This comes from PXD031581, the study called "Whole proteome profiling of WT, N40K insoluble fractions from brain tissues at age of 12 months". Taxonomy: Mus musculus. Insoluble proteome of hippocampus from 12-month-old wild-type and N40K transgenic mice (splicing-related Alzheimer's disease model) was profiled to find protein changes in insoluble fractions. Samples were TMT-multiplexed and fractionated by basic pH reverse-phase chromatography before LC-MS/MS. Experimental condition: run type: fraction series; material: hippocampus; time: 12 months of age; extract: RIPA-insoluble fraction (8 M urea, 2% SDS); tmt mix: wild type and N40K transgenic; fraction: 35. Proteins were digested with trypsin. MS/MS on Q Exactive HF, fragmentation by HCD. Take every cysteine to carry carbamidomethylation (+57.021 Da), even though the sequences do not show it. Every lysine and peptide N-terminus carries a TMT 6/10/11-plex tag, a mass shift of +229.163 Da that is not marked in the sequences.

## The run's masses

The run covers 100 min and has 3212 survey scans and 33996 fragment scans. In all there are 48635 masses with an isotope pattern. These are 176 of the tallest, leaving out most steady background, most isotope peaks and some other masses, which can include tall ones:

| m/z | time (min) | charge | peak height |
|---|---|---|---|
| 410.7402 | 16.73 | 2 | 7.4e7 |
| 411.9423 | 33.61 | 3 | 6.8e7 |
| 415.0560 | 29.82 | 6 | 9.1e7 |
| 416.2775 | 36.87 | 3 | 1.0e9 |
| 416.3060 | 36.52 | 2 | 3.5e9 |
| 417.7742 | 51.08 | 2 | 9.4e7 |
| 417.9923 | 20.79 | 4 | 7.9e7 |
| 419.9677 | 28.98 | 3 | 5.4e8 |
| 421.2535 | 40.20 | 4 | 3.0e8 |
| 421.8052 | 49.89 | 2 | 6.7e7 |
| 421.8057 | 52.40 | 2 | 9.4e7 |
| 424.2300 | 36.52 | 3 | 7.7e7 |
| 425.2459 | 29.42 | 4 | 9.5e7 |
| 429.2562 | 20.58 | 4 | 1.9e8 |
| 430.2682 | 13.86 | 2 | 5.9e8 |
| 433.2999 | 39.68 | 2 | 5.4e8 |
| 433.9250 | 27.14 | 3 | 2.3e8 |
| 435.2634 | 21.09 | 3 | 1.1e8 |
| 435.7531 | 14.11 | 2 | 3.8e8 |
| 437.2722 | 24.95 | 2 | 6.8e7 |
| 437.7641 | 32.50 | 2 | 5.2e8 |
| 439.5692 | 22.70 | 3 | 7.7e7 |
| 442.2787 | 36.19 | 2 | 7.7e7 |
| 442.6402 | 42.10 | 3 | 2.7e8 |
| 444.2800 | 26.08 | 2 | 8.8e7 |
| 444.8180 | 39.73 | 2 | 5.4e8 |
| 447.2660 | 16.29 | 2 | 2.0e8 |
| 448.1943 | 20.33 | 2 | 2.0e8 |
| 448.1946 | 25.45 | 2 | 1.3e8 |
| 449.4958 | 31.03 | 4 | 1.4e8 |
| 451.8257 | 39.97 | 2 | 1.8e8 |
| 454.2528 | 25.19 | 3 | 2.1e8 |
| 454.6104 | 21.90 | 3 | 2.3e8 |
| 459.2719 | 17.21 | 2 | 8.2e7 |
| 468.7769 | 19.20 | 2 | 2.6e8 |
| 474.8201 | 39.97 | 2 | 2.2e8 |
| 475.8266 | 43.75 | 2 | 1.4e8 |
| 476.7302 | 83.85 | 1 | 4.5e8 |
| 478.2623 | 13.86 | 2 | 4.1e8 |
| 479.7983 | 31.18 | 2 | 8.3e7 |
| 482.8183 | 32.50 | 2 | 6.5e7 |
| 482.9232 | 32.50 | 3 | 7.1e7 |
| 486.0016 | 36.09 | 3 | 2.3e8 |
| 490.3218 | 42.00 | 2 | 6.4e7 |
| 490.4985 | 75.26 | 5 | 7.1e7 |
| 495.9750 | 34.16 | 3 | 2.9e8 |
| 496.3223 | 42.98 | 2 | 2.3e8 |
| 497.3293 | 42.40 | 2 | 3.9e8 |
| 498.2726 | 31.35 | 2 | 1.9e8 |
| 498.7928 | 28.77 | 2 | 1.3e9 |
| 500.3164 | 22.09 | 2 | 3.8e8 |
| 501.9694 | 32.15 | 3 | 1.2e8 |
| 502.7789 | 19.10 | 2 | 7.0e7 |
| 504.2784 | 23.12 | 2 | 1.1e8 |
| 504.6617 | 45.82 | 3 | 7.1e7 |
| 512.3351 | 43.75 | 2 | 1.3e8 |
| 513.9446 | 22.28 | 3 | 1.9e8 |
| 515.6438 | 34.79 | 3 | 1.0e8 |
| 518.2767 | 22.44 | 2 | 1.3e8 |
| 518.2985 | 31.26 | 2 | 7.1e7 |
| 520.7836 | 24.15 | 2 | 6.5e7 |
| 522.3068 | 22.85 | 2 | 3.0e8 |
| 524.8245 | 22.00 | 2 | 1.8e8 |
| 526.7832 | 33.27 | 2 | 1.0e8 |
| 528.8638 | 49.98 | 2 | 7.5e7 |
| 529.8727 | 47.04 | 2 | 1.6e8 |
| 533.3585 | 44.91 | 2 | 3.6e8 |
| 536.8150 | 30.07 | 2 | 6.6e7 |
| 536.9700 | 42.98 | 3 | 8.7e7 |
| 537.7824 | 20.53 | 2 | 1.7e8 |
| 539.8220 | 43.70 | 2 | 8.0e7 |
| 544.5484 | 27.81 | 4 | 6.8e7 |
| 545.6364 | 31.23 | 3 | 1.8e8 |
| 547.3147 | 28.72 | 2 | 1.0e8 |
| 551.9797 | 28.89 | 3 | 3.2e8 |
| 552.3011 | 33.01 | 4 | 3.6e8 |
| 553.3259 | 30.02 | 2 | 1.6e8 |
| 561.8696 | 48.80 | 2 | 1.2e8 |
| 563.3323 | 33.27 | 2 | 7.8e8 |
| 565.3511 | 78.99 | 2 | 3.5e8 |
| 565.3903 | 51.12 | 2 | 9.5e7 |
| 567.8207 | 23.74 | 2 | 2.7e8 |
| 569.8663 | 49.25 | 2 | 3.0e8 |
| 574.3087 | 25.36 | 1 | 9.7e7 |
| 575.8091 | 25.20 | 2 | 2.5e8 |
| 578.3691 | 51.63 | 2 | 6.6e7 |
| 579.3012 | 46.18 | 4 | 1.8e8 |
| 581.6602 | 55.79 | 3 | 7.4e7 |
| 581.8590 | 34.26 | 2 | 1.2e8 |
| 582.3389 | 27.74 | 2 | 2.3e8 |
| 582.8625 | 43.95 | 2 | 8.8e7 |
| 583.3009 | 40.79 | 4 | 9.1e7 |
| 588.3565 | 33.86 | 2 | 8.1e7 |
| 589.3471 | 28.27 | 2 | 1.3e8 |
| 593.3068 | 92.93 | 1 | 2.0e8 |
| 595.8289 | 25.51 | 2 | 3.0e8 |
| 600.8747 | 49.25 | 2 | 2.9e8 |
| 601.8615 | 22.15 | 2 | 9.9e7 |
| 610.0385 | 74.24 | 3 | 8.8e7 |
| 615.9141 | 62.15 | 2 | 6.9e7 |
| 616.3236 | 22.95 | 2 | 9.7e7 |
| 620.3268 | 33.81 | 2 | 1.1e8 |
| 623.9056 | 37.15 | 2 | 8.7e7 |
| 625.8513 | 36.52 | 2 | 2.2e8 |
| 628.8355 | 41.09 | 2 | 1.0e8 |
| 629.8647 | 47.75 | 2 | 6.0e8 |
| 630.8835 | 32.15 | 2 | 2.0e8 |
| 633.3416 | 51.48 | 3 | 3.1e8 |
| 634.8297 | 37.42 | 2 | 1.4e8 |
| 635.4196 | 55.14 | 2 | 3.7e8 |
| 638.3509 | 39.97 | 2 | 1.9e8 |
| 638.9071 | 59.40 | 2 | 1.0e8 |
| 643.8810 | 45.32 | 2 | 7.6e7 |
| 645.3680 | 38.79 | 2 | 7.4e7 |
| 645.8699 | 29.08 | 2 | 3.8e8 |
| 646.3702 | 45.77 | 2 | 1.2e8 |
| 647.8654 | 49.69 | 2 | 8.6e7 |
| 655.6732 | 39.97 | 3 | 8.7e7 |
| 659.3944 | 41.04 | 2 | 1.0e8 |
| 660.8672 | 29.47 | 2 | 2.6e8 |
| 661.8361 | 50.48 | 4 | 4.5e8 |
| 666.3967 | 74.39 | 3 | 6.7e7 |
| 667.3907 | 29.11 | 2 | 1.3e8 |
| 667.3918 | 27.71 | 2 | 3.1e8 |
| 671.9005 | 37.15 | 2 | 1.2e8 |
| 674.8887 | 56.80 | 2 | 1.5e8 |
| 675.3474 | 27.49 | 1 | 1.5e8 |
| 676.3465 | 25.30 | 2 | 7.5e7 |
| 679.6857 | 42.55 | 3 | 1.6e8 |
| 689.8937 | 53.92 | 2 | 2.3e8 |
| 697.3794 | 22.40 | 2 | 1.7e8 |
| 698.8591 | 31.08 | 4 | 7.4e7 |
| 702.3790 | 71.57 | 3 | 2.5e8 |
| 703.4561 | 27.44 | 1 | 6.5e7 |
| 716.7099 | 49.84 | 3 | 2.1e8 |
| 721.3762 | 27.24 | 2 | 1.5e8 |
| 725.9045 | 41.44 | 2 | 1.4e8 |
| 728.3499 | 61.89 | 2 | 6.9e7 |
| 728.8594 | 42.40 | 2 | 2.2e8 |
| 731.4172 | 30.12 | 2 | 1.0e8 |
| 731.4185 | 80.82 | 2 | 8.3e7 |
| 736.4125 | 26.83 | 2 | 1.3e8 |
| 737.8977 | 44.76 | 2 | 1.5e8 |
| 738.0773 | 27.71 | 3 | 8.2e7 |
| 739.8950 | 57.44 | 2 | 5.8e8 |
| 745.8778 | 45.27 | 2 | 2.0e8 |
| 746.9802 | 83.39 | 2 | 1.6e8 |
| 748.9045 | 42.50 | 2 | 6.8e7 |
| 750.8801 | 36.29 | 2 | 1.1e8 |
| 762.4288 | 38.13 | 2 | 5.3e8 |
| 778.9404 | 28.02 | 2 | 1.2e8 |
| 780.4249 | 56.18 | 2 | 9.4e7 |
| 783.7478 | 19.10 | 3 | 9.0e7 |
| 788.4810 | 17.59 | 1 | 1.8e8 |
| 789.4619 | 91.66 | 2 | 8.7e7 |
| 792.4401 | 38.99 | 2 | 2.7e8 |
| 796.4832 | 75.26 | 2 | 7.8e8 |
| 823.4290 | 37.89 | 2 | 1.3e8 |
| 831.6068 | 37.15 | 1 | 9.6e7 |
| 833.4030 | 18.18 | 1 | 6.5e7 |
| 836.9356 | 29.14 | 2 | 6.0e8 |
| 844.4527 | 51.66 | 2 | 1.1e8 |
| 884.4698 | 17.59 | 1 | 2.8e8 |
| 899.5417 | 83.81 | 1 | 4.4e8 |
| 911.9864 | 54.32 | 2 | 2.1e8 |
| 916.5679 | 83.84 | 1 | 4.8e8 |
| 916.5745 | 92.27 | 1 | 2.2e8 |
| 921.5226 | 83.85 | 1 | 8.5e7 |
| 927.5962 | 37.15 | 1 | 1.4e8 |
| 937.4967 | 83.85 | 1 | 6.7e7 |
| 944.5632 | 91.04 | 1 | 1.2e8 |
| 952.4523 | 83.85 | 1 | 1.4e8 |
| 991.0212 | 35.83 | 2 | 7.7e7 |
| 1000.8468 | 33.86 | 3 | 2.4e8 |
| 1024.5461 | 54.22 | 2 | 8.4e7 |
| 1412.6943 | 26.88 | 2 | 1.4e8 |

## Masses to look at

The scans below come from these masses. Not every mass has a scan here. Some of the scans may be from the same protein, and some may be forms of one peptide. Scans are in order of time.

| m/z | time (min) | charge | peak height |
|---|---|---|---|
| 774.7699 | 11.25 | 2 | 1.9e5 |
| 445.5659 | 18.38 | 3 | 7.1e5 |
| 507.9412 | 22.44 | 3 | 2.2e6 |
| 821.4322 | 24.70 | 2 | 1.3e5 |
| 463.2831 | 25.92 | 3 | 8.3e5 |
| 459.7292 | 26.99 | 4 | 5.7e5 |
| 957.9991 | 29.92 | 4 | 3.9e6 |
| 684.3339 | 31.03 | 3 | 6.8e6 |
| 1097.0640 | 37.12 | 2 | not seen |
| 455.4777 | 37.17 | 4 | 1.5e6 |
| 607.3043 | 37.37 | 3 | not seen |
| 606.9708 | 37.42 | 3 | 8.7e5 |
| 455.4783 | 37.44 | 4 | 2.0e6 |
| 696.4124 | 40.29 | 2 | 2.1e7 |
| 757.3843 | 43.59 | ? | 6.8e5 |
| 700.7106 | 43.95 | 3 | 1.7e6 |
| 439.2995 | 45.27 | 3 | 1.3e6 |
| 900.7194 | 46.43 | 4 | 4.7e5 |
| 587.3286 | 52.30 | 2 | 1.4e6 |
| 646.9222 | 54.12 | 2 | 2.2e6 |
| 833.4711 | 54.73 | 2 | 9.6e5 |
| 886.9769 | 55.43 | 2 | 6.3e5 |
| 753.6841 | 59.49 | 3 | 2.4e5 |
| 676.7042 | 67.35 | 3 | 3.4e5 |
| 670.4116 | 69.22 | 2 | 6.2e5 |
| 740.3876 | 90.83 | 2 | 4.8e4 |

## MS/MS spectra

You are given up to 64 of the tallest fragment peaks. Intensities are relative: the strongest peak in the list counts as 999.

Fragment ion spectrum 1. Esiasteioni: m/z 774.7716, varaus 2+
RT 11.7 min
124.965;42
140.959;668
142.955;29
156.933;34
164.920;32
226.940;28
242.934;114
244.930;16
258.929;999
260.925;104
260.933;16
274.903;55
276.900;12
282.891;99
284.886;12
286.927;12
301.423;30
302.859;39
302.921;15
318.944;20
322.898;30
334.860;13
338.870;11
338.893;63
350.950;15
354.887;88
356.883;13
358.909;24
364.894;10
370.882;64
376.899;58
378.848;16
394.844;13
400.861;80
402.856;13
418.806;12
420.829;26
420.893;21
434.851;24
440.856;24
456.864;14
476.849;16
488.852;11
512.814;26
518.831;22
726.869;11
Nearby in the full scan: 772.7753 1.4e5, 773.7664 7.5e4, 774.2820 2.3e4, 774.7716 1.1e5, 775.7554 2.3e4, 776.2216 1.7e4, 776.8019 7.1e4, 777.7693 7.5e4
Peak annotations: nothing assigned
Proposed sequence: not identified

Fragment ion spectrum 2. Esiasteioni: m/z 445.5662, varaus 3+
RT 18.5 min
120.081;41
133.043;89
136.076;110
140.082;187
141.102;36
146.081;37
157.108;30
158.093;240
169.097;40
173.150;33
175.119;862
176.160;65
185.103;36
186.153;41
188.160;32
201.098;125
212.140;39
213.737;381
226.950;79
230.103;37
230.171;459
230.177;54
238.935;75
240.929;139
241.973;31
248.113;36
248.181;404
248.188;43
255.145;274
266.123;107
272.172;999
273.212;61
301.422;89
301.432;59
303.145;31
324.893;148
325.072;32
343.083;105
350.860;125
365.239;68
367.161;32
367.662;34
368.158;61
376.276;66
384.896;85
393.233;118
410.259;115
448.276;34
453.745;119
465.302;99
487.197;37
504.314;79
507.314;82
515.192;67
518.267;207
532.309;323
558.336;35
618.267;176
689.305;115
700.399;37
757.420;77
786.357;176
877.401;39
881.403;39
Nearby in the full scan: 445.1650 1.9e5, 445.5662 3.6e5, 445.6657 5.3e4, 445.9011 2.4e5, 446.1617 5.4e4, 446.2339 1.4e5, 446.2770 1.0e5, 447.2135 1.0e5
Peak annotations: {"133.043": "imm(C(cam))", "136.076": "imm(Y)", "141.102": "int PA-CO", "157.108": "y1-H2O+", "158.093": "y1-NH3+", "169.097": "int PA", "175.119": "y1+", "230.171": "whole tag", "255.145": "y2-NH3+", "272.172": "y2+", "365.239": "a1+", "393.233": "b1+", "515.192": "int PAGCE", "532.309": "b2-NH3+", "618.267": "y5+", "689.305": "y6+", "700.399": "b4-NH3+", "757.420": "b5-NH3+", "786.357": "y7+"}
Proposed sequence: YRPAGCEPR 99%

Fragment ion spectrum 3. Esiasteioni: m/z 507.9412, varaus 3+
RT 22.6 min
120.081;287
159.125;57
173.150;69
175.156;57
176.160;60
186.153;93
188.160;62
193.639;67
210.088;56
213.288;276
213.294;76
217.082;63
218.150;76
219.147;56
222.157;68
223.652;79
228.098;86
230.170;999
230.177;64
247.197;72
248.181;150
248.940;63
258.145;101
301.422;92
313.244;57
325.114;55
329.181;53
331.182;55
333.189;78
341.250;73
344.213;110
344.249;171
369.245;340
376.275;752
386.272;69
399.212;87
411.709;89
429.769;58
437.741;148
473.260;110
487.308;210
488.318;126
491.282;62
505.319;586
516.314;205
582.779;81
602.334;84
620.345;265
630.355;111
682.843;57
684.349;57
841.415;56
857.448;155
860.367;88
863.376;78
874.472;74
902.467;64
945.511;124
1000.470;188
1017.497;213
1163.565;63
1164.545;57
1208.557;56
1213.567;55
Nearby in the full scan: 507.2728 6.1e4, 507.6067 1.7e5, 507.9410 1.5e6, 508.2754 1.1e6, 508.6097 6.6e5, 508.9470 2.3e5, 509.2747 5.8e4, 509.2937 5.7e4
Peak annotations: {"193.639": "b1++", "230.170": "whole tag", "376.275": "y1+", "386.272": "b1+", "487.308": "y2-H2O+", "505.319": "y2+", "602.334": "y3-H2O+", "620.345": "y3+", "874.472": "a5+", "902.467": "b5+", "1000.470": "b6-NH3+", "1017.497": "b6+"}
Proposed sequence: REQQMDEK 95%

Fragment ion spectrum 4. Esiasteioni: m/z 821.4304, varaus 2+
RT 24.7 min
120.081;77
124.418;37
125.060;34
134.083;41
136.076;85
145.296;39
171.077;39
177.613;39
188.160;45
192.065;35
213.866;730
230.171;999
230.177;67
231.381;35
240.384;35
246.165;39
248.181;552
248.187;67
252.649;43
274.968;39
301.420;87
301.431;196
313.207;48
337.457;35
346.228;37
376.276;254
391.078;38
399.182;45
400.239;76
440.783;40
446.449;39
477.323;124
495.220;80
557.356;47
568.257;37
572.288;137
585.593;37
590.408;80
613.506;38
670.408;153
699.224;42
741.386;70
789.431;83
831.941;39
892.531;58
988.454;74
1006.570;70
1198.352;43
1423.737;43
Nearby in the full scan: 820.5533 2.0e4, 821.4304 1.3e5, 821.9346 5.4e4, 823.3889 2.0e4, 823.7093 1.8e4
Peak annotations: {"230.171": "whole tag", "376.276": "y1+", "400.239": "b2-CH4SO+", "477.323": "y2+", "572.288": "b4-CH4SO+", "590.408": "y3+", "789.431": "parent-CH4SO++", "892.531": "y6+", "988.454": "b8-CH4SO+", "1006.570": "y7+"}
Proposed sequence: M(ox)SGDNSSQLTK 80%

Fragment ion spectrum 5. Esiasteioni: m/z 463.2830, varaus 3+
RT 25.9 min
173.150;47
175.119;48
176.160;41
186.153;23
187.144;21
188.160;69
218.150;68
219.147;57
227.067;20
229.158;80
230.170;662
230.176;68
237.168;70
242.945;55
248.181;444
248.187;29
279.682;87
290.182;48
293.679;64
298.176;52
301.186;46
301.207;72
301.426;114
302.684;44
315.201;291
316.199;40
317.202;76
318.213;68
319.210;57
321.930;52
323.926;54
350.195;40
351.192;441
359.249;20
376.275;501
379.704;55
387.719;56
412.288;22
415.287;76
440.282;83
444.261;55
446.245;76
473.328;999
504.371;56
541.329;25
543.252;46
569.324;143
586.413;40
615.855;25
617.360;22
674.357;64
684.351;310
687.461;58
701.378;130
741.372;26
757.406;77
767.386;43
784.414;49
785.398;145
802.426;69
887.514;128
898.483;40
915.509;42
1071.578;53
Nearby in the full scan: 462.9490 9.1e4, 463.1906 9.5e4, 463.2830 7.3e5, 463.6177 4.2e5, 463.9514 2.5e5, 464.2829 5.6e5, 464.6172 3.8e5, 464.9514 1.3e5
Peak annotations: {"229.158": "b2++", "230.170": "whole tag", "237.168": "y2++", "293.679": "b3++", "301.207": "b1+", "351.192": "b4++", "359.249": "y1-NH3+", "376.275": "y1+", "440.282": "b2-NH3+", "473.328": "y2+", "569.324": "b3-NH3+", "586.413": "y3+", "684.351": "b4-NH3+", "687.461": "y4+", "701.378": "b4+", "784.414": "b5-H2O+", "785.398": "b5-NH3+", "802.426": "b5+", "887.514": "a6+", "898.483": "b6-NH3+", "915.509": "b6+"}
Proposed sequence: AREDTLPK 99%

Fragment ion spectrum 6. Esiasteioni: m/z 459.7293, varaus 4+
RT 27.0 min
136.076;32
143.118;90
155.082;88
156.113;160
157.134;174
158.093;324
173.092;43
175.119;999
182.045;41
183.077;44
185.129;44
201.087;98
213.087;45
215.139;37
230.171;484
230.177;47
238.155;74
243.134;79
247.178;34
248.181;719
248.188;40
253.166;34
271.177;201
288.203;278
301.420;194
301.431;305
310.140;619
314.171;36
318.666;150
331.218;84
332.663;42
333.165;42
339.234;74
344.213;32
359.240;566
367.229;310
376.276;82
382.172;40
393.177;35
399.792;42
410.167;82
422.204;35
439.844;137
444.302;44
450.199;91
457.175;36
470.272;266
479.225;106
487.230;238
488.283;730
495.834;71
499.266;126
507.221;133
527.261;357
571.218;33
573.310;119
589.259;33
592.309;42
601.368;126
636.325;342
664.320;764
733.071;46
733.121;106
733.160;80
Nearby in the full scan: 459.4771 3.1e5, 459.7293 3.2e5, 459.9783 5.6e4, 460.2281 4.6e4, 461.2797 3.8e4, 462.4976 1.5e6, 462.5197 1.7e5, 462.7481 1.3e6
Peak annotations: {"157.134": "int AL-CO", "158.093": "y1-NH3+", "173.092": "int EA-CO", "175.119": "y1+", "183.077": "int EA-H2O", "185.129": "int AL", "201.087": "int EA", "213.087": "int PD", "215.139": "int LE-CO", "230.171": "whole tag", "243.134": "int LE", "271.177": "y2-NH3+", "288.203": "y2+", "310.140": "int PPD", "314.171": "int LEA", "332.663": "b3++", "333.165": "b3++ isotope", "339.234": "a1+", "359.240": "y3+", "367.229": "b1+", "393.177": "b8+++", "457.175": "int PPDM(ox)", "470.272": "y4-H2O+", "487.230": "b6++", "488.283": "y4+", "499.266": "a2+", "527.261": "b2+", "571.218": "int PPDM(ox)GG", "589.259": "b8++", "601.368": "y5+", "636.325": "a3+", "664.320": "b3+"}
Proposed sequence: HCHPPDM(ox)GGLEALR at M+1 98%

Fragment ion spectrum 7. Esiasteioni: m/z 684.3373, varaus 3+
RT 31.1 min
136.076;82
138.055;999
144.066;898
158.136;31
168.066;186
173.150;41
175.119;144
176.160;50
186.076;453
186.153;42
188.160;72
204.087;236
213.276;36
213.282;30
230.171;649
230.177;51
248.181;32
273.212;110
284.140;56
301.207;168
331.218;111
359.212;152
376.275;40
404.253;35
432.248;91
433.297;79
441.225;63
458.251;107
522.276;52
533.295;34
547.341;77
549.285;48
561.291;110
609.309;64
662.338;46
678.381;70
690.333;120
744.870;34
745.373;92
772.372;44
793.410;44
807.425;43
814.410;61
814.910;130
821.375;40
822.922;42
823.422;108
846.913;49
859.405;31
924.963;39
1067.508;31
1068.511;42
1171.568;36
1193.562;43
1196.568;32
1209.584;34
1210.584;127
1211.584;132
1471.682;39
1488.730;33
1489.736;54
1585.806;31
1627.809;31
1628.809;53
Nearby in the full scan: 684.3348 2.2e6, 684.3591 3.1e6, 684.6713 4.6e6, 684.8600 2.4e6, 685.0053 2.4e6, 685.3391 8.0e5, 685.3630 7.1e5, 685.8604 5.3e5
Peak annotations: {"136.076": "imm(Y)", "138.055": "HexNAc fragment", "144.066": "HexNAc fragment", "168.066": "HexNAc-2H2O", "175.119": "y1+", "186.076": "HexNAc-H2O", "204.087": "HexNAc", "230.171": "whole tag", "284.140": "int PW", "331.218": "a1+", "359.212": "b1+", "441.225": "y3-NH3+", "458.251": "y3+", "522.276": "b2+", "609.309": "b3+", "772.372": "b4+", "822.922": "Y0++", "859.405": "b5+"}
Proposed sequence: EYSYSTARPWR, carrying O-linked sugar of composition HexNAc2 (+406.159 Da) at an undetermined site 90%

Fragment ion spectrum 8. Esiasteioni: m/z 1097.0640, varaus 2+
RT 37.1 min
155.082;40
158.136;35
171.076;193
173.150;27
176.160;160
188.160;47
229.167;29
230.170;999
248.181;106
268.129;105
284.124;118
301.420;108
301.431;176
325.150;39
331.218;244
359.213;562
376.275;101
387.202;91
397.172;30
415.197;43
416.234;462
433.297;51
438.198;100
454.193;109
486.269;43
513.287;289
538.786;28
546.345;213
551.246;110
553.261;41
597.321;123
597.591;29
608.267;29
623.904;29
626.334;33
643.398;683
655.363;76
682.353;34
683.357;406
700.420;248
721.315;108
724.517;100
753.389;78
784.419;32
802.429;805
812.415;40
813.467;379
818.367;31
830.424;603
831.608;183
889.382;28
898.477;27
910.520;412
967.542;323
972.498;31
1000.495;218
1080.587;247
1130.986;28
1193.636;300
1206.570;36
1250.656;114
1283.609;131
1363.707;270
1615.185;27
Peak annotations: {"155.082": "int GP", "171.076": "int P(ox)G", "230.170": "whole tag", "268.129": "int GPP(ox)", "284.124": "int P(ox)GP(ox)", "325.150": "int GPP(ox)G", "331.218": "a1+", "359.213": "b1+", "376.275": "y1+", "397.172": "int P(ox)GP(ox)P(ox)", "415.197": "int PP(ox)GF", "416.234": "b2+", "433.297": "y2+", "438.198": "int P(ox)GPP(ox)G", "454.193": "int P(ox)GP(ox)P(ox)G", "513.287": "b3+", "546.345": "y3+", "551.246": "int P(ox)GP(ox)P(ox)GP", "597.321": "y10++", "626.334": "b4+", "643.398": "y4+", "655.363": "a5+", "682.353": "y12++", "683.357": "b5+", "700.420": "y5+", "802.429": "a6+", "812.415": "b6-H2O+", "813.467": "y6+", "830.424": "b6+", "910.520": "y7+", "967.542": "y8+", "972.498": "a8+", "1000.495": "b8+", "1080.587": "y9+", "1193.636": "y10+", "1250.656": "y11+", "1283.609": "b11+", "1363.707": "y12+"}
Proposed sequence: EGPP(ox)GFP(ox)GP(ox)P(ox)GPP(ox)GPP(ox)GK 75%

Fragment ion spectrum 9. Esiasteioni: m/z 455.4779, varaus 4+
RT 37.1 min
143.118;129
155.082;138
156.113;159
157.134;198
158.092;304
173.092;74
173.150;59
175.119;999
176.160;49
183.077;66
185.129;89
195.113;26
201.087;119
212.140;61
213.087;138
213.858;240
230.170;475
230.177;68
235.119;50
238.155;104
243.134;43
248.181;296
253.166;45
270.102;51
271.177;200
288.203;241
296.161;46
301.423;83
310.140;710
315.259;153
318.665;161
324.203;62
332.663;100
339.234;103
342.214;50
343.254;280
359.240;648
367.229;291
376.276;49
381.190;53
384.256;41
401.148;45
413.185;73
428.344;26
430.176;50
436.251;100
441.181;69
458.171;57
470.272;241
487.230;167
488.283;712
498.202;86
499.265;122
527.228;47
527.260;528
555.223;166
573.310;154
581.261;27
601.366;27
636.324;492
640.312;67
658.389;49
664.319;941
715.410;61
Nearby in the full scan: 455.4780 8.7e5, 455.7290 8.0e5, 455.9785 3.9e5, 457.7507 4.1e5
Peak annotations: {"157.134": "int AL-CO", "158.092": "y1-NH3+", "173.092": "int EA-CO", "175.119": "y1+", "183.077": "int EA-H2O", "185.129": "int AL", "195.113": "int PP", "201.087": "int EA", "213.087": "int PD", "230.170": "whole tag", "235.119": "int HP", "243.134": "int LE", "271.177": "y2-NH3+", "288.203": "y2+", "310.140": "int PPD", "332.663": "b3++", "339.234": "a1+", "342.214": "y3-NH3+", "359.240": "y3+", "367.229": "b1+", "381.190": "b4++", "401.148": "int PDMG", "441.181": "int PPDM", "458.171": "int PDMGG", "470.272": "y4-H2O+", "487.230": "b6++", "488.283": "y4+", "498.202": "int PPDMG", "499.265": "a2+", "527.260": "b2+", "555.223": "int PPDMGG", "581.261": "b8++", "601.366": "y5+", "636.324": "a3+", "658.389": "y6+", "664.319": "b3+", "715.410": "y7+"}
Proposed sequence: HCHPPDMGGLEALR 99%

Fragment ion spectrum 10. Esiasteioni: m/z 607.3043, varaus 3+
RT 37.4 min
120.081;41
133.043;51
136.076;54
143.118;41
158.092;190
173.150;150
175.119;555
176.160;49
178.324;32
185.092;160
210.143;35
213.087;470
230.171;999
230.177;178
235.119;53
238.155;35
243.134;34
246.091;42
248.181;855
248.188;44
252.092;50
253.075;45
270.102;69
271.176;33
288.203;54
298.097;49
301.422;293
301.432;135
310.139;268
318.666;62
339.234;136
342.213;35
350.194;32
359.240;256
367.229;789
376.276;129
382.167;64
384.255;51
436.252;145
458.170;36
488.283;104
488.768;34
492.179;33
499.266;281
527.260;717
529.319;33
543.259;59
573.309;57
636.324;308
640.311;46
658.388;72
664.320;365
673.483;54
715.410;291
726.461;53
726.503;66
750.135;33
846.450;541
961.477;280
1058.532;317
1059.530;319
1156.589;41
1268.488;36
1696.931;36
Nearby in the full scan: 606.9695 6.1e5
Peak annotations: {"133.043": "imm(C(cam))", "158.092": "y1-NH3+", "175.119": "y1+", "185.092": "int PD-CO", "213.087": "int PD", "230.171": "whole tag", "235.119": "int HP", "243.134": "int LE", "246.091": "int MGG", "270.102": "int CH-CO", "271.176": "y2-NH3+", "288.203": "y2+", "298.097": "int CH", "310.139": "int PPD", "339.234": "a1+", "342.213": "y3-NH3+", "359.240": "y3+", "367.229": "b1+", "458.170": "int PDMGG", "488.283": "y4+", "499.266": "a2+", "527.260": "b2+", "636.324": "a3+", "658.388": "y6+", "664.320": "b3+", "715.410": "y7+", "846.450": "y8+", "961.477": "y9+", "1058.532": "y10+", "1059.530": "y10+ isotope"}
Proposed sequence: HCHPPDMGGLEALR at M+1 99%

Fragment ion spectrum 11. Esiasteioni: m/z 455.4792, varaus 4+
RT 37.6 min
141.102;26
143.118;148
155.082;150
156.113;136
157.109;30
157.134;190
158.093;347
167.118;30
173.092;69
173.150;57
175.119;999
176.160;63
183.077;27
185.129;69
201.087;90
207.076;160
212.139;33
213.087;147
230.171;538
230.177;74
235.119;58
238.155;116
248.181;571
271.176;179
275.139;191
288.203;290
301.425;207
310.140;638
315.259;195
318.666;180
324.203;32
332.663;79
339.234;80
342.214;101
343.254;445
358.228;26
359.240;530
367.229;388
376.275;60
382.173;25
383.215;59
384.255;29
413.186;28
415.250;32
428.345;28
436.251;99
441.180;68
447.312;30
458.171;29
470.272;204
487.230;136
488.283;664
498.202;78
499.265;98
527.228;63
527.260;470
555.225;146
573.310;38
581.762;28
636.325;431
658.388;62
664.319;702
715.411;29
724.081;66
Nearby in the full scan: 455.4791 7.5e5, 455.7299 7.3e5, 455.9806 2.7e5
The same precursor as scan 9. Recurring here: that scan's b3++, b6++, y1+, y2+, y3+, y4+, y6+ and y7+.
Peak annotations: {"157.109": "y1-H2O+", "157.134": "int AL-CO", "158.093": "y1-NH3+", "173.092": "int EA-CO", "175.119": "y1+", "183.077": "int EA-H2O", "185.129": "int AL", "201.087": "int EA", "213.087": "int PD", "230.171": "whole tag", "235.119": "int HP", "271.176": "y2-NH3+", "288.203": "y2+", "310.140": "int PPD", "332.663": "b3++", "339.234": "a1+", "342.214": "y3-NH3+", "359.240": "y3+", "367.229": "b1+", "441.180": "int PPDM", "458.171": "int PDMGG", "470.272": "y4-H2O+", "487.230": "b6++", "488.283": "y4+", "498.202": "int PPDMG", "499.265": "a2+", "527.260": "b2+", "555.225": "int PPDMGG", "636.325": "a3+", "658.388": "y6+", "664.319": "b3+", "715.411": "y7+"}
Proposed sequence: HCHPPDMGGLEALR 99%

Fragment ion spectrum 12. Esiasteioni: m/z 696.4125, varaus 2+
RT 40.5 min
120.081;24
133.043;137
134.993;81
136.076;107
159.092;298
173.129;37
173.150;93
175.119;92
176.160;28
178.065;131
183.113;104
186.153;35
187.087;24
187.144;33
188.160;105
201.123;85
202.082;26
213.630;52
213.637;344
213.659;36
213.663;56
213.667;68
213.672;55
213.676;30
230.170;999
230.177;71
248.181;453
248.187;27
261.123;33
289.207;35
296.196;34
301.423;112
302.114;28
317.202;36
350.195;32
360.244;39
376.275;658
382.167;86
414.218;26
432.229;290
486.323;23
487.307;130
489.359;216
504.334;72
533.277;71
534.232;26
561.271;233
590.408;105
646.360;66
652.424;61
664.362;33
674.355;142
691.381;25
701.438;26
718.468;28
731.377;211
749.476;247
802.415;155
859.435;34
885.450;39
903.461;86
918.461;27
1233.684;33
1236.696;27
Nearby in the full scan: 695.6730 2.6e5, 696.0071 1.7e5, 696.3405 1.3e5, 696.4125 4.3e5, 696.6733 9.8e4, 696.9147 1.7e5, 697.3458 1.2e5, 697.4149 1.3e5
Peak annotations: {"230.170": "whole tag", "289.207": "a1+", "317.202": "b1+", "376.275": "y1+", "414.218": "b2-H2O+", "432.229": "b2+", "489.359": "y2+", "533.277": "a3+", "561.271": "b3+", "590.408": "y3+", "646.360": "a4+", "674.355": "b4+", "701.438": "y4-NH3+", "718.468": "y4+", "802.415": "b5+", "885.450": "b6-H2O+", "903.461": "b6+"}
Proposed sequence: SDELQTIK 99%

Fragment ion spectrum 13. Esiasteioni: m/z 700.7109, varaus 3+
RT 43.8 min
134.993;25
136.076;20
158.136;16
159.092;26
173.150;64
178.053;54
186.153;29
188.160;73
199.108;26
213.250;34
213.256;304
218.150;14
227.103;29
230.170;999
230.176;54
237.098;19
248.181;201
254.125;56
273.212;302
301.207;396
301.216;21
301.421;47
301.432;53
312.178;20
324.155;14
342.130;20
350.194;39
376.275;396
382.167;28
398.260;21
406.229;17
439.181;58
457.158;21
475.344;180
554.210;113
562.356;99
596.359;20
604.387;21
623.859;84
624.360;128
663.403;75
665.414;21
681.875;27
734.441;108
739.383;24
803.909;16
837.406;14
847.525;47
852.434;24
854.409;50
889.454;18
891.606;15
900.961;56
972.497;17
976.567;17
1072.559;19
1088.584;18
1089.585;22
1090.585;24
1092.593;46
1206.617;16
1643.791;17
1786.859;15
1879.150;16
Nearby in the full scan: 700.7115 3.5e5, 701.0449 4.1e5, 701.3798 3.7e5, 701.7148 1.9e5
Peak annotations: {"159.092": "imm(W)", "230.170": "whole tag", "273.212": "a1+", "301.207": "b1+", "324.155": "int PPE", "342.130": "int PED", "376.275": "y1+", "398.260": "b2+", "439.181": "int PPED", "457.158": "int PEDD", "554.210": "int PPEDD", "562.356": "y2+", "596.359": "a4+", "623.859": "y8++", "624.360": "b4+", "663.403": "y3+", "734.441": "y4+", "739.383": "b5+", "847.525": "y5+", "854.409": "b6+", "976.567": "y6+"}
Proposed sequence: APPEDDNREIATWK 99%

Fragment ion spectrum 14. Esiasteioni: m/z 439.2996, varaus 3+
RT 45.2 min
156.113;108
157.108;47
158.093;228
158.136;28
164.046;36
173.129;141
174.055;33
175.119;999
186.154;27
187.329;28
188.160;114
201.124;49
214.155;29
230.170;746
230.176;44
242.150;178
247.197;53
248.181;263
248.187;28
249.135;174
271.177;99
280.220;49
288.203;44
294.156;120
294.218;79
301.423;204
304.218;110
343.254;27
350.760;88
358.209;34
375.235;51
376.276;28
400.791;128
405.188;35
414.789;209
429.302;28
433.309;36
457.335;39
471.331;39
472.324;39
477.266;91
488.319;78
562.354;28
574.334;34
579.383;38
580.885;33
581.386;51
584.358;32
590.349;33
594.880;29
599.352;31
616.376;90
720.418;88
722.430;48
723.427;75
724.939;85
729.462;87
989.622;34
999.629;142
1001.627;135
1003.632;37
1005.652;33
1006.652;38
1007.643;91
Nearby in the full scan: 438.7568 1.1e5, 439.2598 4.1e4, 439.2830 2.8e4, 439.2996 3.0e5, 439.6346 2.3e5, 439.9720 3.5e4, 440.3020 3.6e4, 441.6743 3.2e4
Peak annotations: {"157.108": "y1-H2O+", "158.093": "y1-NH3+", "175.119": "y1+", "230.170": "whole tag", "271.177": "y2-NH3+", "288.203": "y2+", "294.218": "b1++", "350.760": "b2++", "358.209": "y3-NH3+", "375.235": "y3+", "414.789": "b3++", "471.331": "b4++", "488.319": "y4+", "599.352": "y5-NH3+", "616.376": "y5+", "729.462": "y6+"}
Proposed sequence: KLQISIR 98%

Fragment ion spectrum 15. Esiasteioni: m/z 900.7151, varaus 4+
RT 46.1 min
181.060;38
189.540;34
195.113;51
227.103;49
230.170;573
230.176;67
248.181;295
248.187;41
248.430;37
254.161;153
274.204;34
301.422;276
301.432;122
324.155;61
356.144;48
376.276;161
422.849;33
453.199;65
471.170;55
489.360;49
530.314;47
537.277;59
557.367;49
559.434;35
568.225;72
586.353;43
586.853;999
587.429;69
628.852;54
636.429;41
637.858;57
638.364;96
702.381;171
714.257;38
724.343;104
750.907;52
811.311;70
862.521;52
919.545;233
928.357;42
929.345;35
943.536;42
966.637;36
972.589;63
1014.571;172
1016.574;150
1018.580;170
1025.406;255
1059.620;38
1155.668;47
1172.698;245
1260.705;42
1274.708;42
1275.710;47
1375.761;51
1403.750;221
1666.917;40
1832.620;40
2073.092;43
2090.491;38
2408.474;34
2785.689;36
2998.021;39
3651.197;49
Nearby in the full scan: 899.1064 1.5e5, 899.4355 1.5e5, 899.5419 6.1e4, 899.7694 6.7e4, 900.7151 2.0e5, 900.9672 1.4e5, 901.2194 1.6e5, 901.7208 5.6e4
Peak annotations: {"195.113": "int PP", "227.103": "int EP", "230.170": "whole tag", "254.161": "int PR", "324.155": "int EPP", "356.144": "int PEE", "376.276": "y1+", "453.199": "int EPPE", "471.170": "int PEED", "489.360": "y2+", "530.314": "b5++", "537.277": "int PRGPE", "559.434": "a1+", "568.225": "int PPEED", "586.853": "y8++", "587.429": "b1+", "628.852": "b7-H2O++", "636.429": "y3+", "637.858": "b7++", "702.381": "b8++", "714.257": "int PEEDQD", "750.907": "b9++", "862.521": "y5+", "919.545": "y6+", "972.589": "b4+", "1059.620": "b5+", "1155.668": "y8-NH3+", "1172.698": "y8+", "1274.708": "b7+", "1275.710": "b7+ isotope", "1375.761": "a8+", "1403.750": "b8+"}
Proposed sequence: KQQESSQEPPEEDQDVDPRGPEFLK 99%

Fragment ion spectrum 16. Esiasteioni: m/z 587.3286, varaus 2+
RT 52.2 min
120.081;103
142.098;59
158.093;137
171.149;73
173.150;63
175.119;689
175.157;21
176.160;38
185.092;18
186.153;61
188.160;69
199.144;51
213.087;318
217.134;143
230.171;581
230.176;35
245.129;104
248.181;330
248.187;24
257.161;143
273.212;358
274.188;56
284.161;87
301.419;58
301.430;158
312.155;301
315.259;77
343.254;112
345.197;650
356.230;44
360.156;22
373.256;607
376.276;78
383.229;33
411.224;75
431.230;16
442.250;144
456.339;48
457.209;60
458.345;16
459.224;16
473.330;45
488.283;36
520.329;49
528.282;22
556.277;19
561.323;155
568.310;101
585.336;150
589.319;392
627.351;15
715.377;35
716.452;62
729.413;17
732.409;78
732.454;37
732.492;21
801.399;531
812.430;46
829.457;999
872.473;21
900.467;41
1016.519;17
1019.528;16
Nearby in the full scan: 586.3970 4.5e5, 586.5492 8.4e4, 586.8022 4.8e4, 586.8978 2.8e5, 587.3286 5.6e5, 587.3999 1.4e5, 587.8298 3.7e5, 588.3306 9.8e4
Peak annotations: {"120.081": "imm(F)", "158.093": "y1-NH3+", "171.149": "int VV-CO", "175.119": "y1+", "185.092": "int PD-CO", "199.144": "int VV", "213.087": "int PD", "217.134": "int PF-CO", "230.171": "whole tag", "245.129": "int PF", "257.161": "y2-NH3+", "274.188": "y2+", "312.155": "int PDV", "345.197": "b1+", "356.230": "y3-NH3+", "360.156": "int FPD", "373.256": "y3+", "411.224": "int PDVV", "442.250": "b2+", "457.209": "int PFPD", "459.224": "int FPDV", "488.283": "y4+", "556.277": "int PFPDV", "561.323": "a3+", "568.310": "y5-NH3+", "585.336": "y5+", "589.319": "b3+", "715.377": "y6-NH3+", "732.409": "y6+", "801.399": "b5+", "812.430": "y7-NH3+", "829.457": "y7+", "872.473": "a6+", "900.467": "b6+"}
Proposed sequence: DPFPDVVR 99%

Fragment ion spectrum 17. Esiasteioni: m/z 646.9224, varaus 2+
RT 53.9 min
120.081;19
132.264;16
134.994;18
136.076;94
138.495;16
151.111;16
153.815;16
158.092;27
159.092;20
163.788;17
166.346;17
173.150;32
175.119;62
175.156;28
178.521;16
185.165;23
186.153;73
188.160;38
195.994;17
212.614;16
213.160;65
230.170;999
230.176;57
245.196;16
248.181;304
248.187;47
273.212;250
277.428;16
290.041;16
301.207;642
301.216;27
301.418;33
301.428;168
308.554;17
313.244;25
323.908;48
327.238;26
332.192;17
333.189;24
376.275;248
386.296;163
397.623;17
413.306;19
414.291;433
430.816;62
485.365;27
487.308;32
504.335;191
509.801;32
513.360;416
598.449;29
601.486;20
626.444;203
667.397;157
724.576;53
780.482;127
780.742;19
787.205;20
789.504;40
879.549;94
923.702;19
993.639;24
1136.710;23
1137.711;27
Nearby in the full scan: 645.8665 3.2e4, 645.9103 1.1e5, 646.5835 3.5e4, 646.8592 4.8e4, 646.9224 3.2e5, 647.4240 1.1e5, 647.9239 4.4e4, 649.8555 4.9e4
Peak annotations: {"136.076": "imm(Y)", "185.165": "int IV-CO", "213.160": "int IV", "230.170": "whole tag", "273.212": "a1+", "301.207": "b1+", "376.275": "y1+", "386.296": "a2+", "414.291": "b2+", "485.365": "a3+", "487.308": "y2-NH3+", "504.335": "y2+", "513.360": "b3+", "598.449": "a4+", "626.444": "b4+", "667.397": "y3+", "780.482": "y4+", "789.504": "b5+", "879.549": "y5+"}
Proposed sequence: AIVLYQK 99%

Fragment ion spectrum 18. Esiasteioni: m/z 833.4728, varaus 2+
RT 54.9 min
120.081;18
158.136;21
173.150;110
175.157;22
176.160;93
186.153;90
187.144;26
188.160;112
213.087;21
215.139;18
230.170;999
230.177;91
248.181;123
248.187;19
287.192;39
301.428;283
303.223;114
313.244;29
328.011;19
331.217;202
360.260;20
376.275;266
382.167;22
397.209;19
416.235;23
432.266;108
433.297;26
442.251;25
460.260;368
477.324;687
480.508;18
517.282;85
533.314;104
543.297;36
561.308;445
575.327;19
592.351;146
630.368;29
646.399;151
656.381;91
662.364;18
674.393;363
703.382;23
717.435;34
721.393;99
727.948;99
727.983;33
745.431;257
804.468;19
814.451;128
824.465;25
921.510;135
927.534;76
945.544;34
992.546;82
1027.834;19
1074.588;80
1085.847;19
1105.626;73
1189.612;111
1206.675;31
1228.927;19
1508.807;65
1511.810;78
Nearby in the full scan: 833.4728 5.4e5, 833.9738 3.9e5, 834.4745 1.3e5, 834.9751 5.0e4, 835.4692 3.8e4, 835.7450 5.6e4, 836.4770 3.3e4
Peak annotations: {"187.144": "int TL-CO", "215.139": "int TL", "230.170": "whole tag", "303.223": "a1+", "331.217": "b1+", "376.275": "y1+", "432.266": "a2+", "442.251": "b2-H2O+", "460.260": "b2+", "477.324": "y2+", "533.314": "a3+", "543.297": "b3-H2O+", "561.308": "b3+", "575.327": "y3-NH3+", "592.351": "y3+", "646.399": "a4+", "656.381": "b4-H2O+", "674.393": "b4+", "703.382": "y4-H2O+", "717.435": "a5+", "721.393": "y4+", "745.431": "b5+", "814.451": "b6-H2O+", "824.465": "parent-H2O++", "921.510": "y6+", "927.534": "b7-H2O+", "945.544": "b7+", "992.546": "y7+", "1074.588": "b8+", "1105.626": "y8+", "1189.612": "b9+", "1206.675": "y9+"}
Proposed sequence: TETLASLEDTK 99%

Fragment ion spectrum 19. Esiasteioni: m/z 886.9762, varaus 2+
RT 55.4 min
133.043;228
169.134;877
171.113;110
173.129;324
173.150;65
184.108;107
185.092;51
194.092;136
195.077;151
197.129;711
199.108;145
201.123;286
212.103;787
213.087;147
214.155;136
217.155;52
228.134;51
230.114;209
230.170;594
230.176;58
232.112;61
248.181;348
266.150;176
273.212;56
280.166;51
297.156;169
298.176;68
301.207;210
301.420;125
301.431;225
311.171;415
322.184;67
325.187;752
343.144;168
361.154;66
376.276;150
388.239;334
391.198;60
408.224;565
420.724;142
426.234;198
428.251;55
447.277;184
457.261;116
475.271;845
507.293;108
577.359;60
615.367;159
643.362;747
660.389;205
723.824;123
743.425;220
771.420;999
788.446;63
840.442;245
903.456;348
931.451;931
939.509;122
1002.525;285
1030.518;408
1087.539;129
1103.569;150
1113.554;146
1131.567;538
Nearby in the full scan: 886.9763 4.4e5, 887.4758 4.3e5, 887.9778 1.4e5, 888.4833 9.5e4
Peak annotations: {"133.043": "imm(C(cam))", "217.155": "y2+", "230.170": "whole tag", "273.212": "a1+", "280.166": "int VTP-H2O", "297.156": "int PAQ", "298.176": "int VTP", "301.207": "b1+", "325.187": "int PVQ", "343.144": "int CVT-H2O", "361.154": "int CVT", "388.239": "b2+", "426.234": "int TPVQ", "428.251": "y4-H2O+", "447.277": "a3+", "457.261": "b3-H2O+", "475.271": "b3+", "615.367": "a5+", "643.362": "b5+", "743.425": "y7+", "771.420": "b6+", "903.456": "a7+", "931.451": "b7+", "1002.525": "y9+", "1030.518": "b8+", "1103.569": "a9+", "1113.554": "b9-H2O+", "1131.567": "b9+"}
Proposed sequence: ASSPAQCVTPVQTVV 99%

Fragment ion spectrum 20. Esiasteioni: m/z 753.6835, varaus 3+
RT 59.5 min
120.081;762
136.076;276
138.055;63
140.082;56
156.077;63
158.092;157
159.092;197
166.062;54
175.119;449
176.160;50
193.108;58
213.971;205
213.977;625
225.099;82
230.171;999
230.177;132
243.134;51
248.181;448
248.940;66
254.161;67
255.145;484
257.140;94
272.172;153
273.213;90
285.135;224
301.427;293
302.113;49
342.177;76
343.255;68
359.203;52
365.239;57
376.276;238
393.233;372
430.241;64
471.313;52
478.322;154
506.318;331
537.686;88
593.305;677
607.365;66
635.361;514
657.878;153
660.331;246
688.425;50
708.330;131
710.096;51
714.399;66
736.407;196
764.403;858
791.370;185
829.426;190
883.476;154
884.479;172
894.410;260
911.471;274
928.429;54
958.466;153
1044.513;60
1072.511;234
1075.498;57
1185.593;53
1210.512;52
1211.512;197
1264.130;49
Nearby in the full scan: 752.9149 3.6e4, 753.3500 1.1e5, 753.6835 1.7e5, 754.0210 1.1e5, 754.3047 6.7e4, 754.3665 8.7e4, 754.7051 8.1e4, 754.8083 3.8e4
Peak annotations: {"120.081": "imm(F)", "136.076": "imm(Y)", "158.092": "y1-NH3+", "159.092": "imm(W)", "175.119": "y1+", "225.099": "int HS", "230.171": "whole tag", "243.134": "int IE", "254.161": "y2-H2O+", "255.145": "y2-NH3+", "257.140": "int FH-CO", "272.172": "y2+", "285.135": "int FH", "302.113": "int DW", "342.177": "y3-NH3+", "359.203": "y3+", "365.239": "a1+", "393.233": "b1+", "430.241": "y4+", "478.322": "a2+", "506.318": "b2+", "593.305": "y5+", "607.365": "a3+", "635.361": "b3+", "708.330": "y6+", "736.407": "a4+", "764.403": "b4+", "883.476": "a5+", "884.479": "a5+ isotope", "894.410": "y7+", "911.471": "b5+", "1210.512": "y10+", "1211.512": "y10+ isotope"}
Proposed sequence: YIEEFHSNDWDYASPR at M+1 95%

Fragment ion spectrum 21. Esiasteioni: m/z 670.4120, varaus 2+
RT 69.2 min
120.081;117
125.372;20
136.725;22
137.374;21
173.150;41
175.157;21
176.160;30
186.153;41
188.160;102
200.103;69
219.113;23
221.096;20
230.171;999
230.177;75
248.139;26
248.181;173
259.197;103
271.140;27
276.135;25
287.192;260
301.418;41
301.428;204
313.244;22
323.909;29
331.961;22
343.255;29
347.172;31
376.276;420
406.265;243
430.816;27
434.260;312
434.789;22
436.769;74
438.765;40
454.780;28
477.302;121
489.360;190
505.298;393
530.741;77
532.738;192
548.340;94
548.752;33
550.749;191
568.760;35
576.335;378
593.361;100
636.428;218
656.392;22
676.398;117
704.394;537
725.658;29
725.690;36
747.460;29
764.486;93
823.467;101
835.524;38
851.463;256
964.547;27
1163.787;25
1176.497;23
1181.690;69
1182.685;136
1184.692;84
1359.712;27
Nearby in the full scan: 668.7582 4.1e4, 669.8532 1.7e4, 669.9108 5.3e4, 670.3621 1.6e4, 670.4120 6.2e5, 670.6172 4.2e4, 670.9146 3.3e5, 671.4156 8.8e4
Peak annotations: {"120.081": "imm(F)", "200.103": "int AQ", "219.113": "int FA", "230.171": "whole tag", "248.139": "int QF-CO", "259.197": "a1+", "271.140": "int AAQ", "276.135": "int QF", "287.192": "b1+", "347.172": "int AQF", "376.276": "y1+", "406.265": "a2+", "434.260": "b2+", "477.302": "a3+", "489.360": "y2+", "505.298": "b3+", "548.340": "a4+", "576.335": "b4+", "636.428": "y3+", "676.398": "a5+", "704.394": "b5+", "747.460": "y4-NH3+", "764.486": "y4+", "823.467": "a6+", "835.524": "y5+", "851.463": "b6+", "964.547": "b7+"}
Proposed sequence: GFAAQFIK 99%

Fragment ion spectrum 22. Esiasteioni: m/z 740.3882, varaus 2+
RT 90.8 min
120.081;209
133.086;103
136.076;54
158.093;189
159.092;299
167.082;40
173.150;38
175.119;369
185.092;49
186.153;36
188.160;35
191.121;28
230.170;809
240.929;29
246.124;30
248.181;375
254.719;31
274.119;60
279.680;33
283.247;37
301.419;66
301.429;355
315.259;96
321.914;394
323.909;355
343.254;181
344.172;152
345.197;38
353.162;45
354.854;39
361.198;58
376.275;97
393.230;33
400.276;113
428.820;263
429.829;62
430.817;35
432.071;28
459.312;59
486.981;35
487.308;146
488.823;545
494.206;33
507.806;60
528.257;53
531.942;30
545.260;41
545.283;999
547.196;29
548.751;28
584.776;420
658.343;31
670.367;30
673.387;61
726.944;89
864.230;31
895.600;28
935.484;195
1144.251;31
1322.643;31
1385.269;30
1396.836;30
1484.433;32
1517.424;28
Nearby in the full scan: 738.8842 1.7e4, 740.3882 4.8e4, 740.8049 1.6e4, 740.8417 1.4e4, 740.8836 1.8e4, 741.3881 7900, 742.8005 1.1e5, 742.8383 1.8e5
Peak annotations: {"120.081": "imm(F)", "158.093": "y1-NH3+", "159.092": "imm(W)", "175.119": "y1+", "230.170": "whole tag", "315.259": "a1+", "343.254": "b1+", "344.172": "y2-NH3+", "361.198": "y2+", "400.276": "b2+", "459.312": "a3+", "487.308": "b3+", "528.257": "y4-NH3+", "545.283": "y4+", "673.387": "b4+", "935.484": "b6+"}
Proposed sequence: LGSWFDPSWR 90%

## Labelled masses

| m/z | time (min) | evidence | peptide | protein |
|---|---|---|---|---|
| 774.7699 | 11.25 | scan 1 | no label | - |
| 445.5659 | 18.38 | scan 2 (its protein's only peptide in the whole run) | YRPAGCEPR | B4galt3 (rests on one peptide) |
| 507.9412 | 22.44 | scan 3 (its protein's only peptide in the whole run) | REQQMDEK | Rbsn (rests on one peptide) |
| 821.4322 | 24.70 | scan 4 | M(ox)SGDNSSQLTK (uncertain) | Clip1, if the peptide is right |
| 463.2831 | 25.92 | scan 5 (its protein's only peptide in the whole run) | AREDTLPK | Ncor2 (rests on one peptide) |
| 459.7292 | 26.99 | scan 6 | HCHPPDM(ox)GGLEALR at M+1 | Flywch1 |
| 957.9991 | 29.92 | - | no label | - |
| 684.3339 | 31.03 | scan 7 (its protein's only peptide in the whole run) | EYSYSTARPWR plus O-linked sugar of composition HexNAc2 (+406.159 Da), site not determined | Col18a1 (rests on one peptide) |
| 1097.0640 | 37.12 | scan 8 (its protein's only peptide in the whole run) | EGPP(ox)GFP(ox)GP(ox)P(ox)GPP(ox)GPP(ox)GK (uncertain) | Col18a1, if the peptide is right (rests on one peptide) |
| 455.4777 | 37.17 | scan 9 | HCHPPDMGGLEALR | Flywch1 |
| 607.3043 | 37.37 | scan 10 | HCHPPDMGGLEALR at M+1 | Flywch1 |
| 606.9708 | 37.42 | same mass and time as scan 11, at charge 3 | HCHPPDMGGLEALR | Flywch1 |
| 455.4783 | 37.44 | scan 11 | HCHPPDMGGLEALR | Flywch1 |
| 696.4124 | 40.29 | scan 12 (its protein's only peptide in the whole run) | SDELQTIK | Ralyl (rests on one peptide) |
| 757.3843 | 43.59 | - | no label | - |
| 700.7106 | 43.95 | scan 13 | APPEDDNREIATWK | Cnot1 |
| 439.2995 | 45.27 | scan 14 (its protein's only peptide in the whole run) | KLQISIR | Usp54 (rests on one peptide) |
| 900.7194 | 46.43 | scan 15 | KQQESSQEPPEEDQDVDPRGPEFLK | Flywch1 |
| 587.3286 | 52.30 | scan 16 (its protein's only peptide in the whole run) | DPFPDVVR | Mast1 (rests on one peptide) |
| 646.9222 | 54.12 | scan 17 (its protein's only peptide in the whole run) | AIVLYQK | Ica1 (rests on one peptide) |
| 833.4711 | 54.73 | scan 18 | TETLASLEDTK | Clip1 |
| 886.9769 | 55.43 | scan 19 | ASSPAQCVTPVQTVV | Mtmr2 |
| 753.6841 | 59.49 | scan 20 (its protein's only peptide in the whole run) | YIEEFHSNDWDYASPR at M+1 | Mtcl1 (rests on one peptide) |
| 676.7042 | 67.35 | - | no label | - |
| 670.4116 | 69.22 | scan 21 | GFAAQFIK | Cnot1 |
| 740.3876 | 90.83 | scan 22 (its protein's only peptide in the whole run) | LGSWFDPSWR | Brinp2 (rests on one peptide) |

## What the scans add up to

- Scans 6, 9, 10, 11 and 15: 2 peptides of FLYWCH-type zinc finger-containing protein 1 (Flywch1, Q8CI03). These scans cover residues 380-404 and 546-559 of its 673 residues.
- Scans 13 and 21: 2 peptides of CCR4-NOT transcription complex subunit 1 (Cnot1, Q6ZQ08). These scans cover residues 143-150 and 436-449 of its 2375 residues.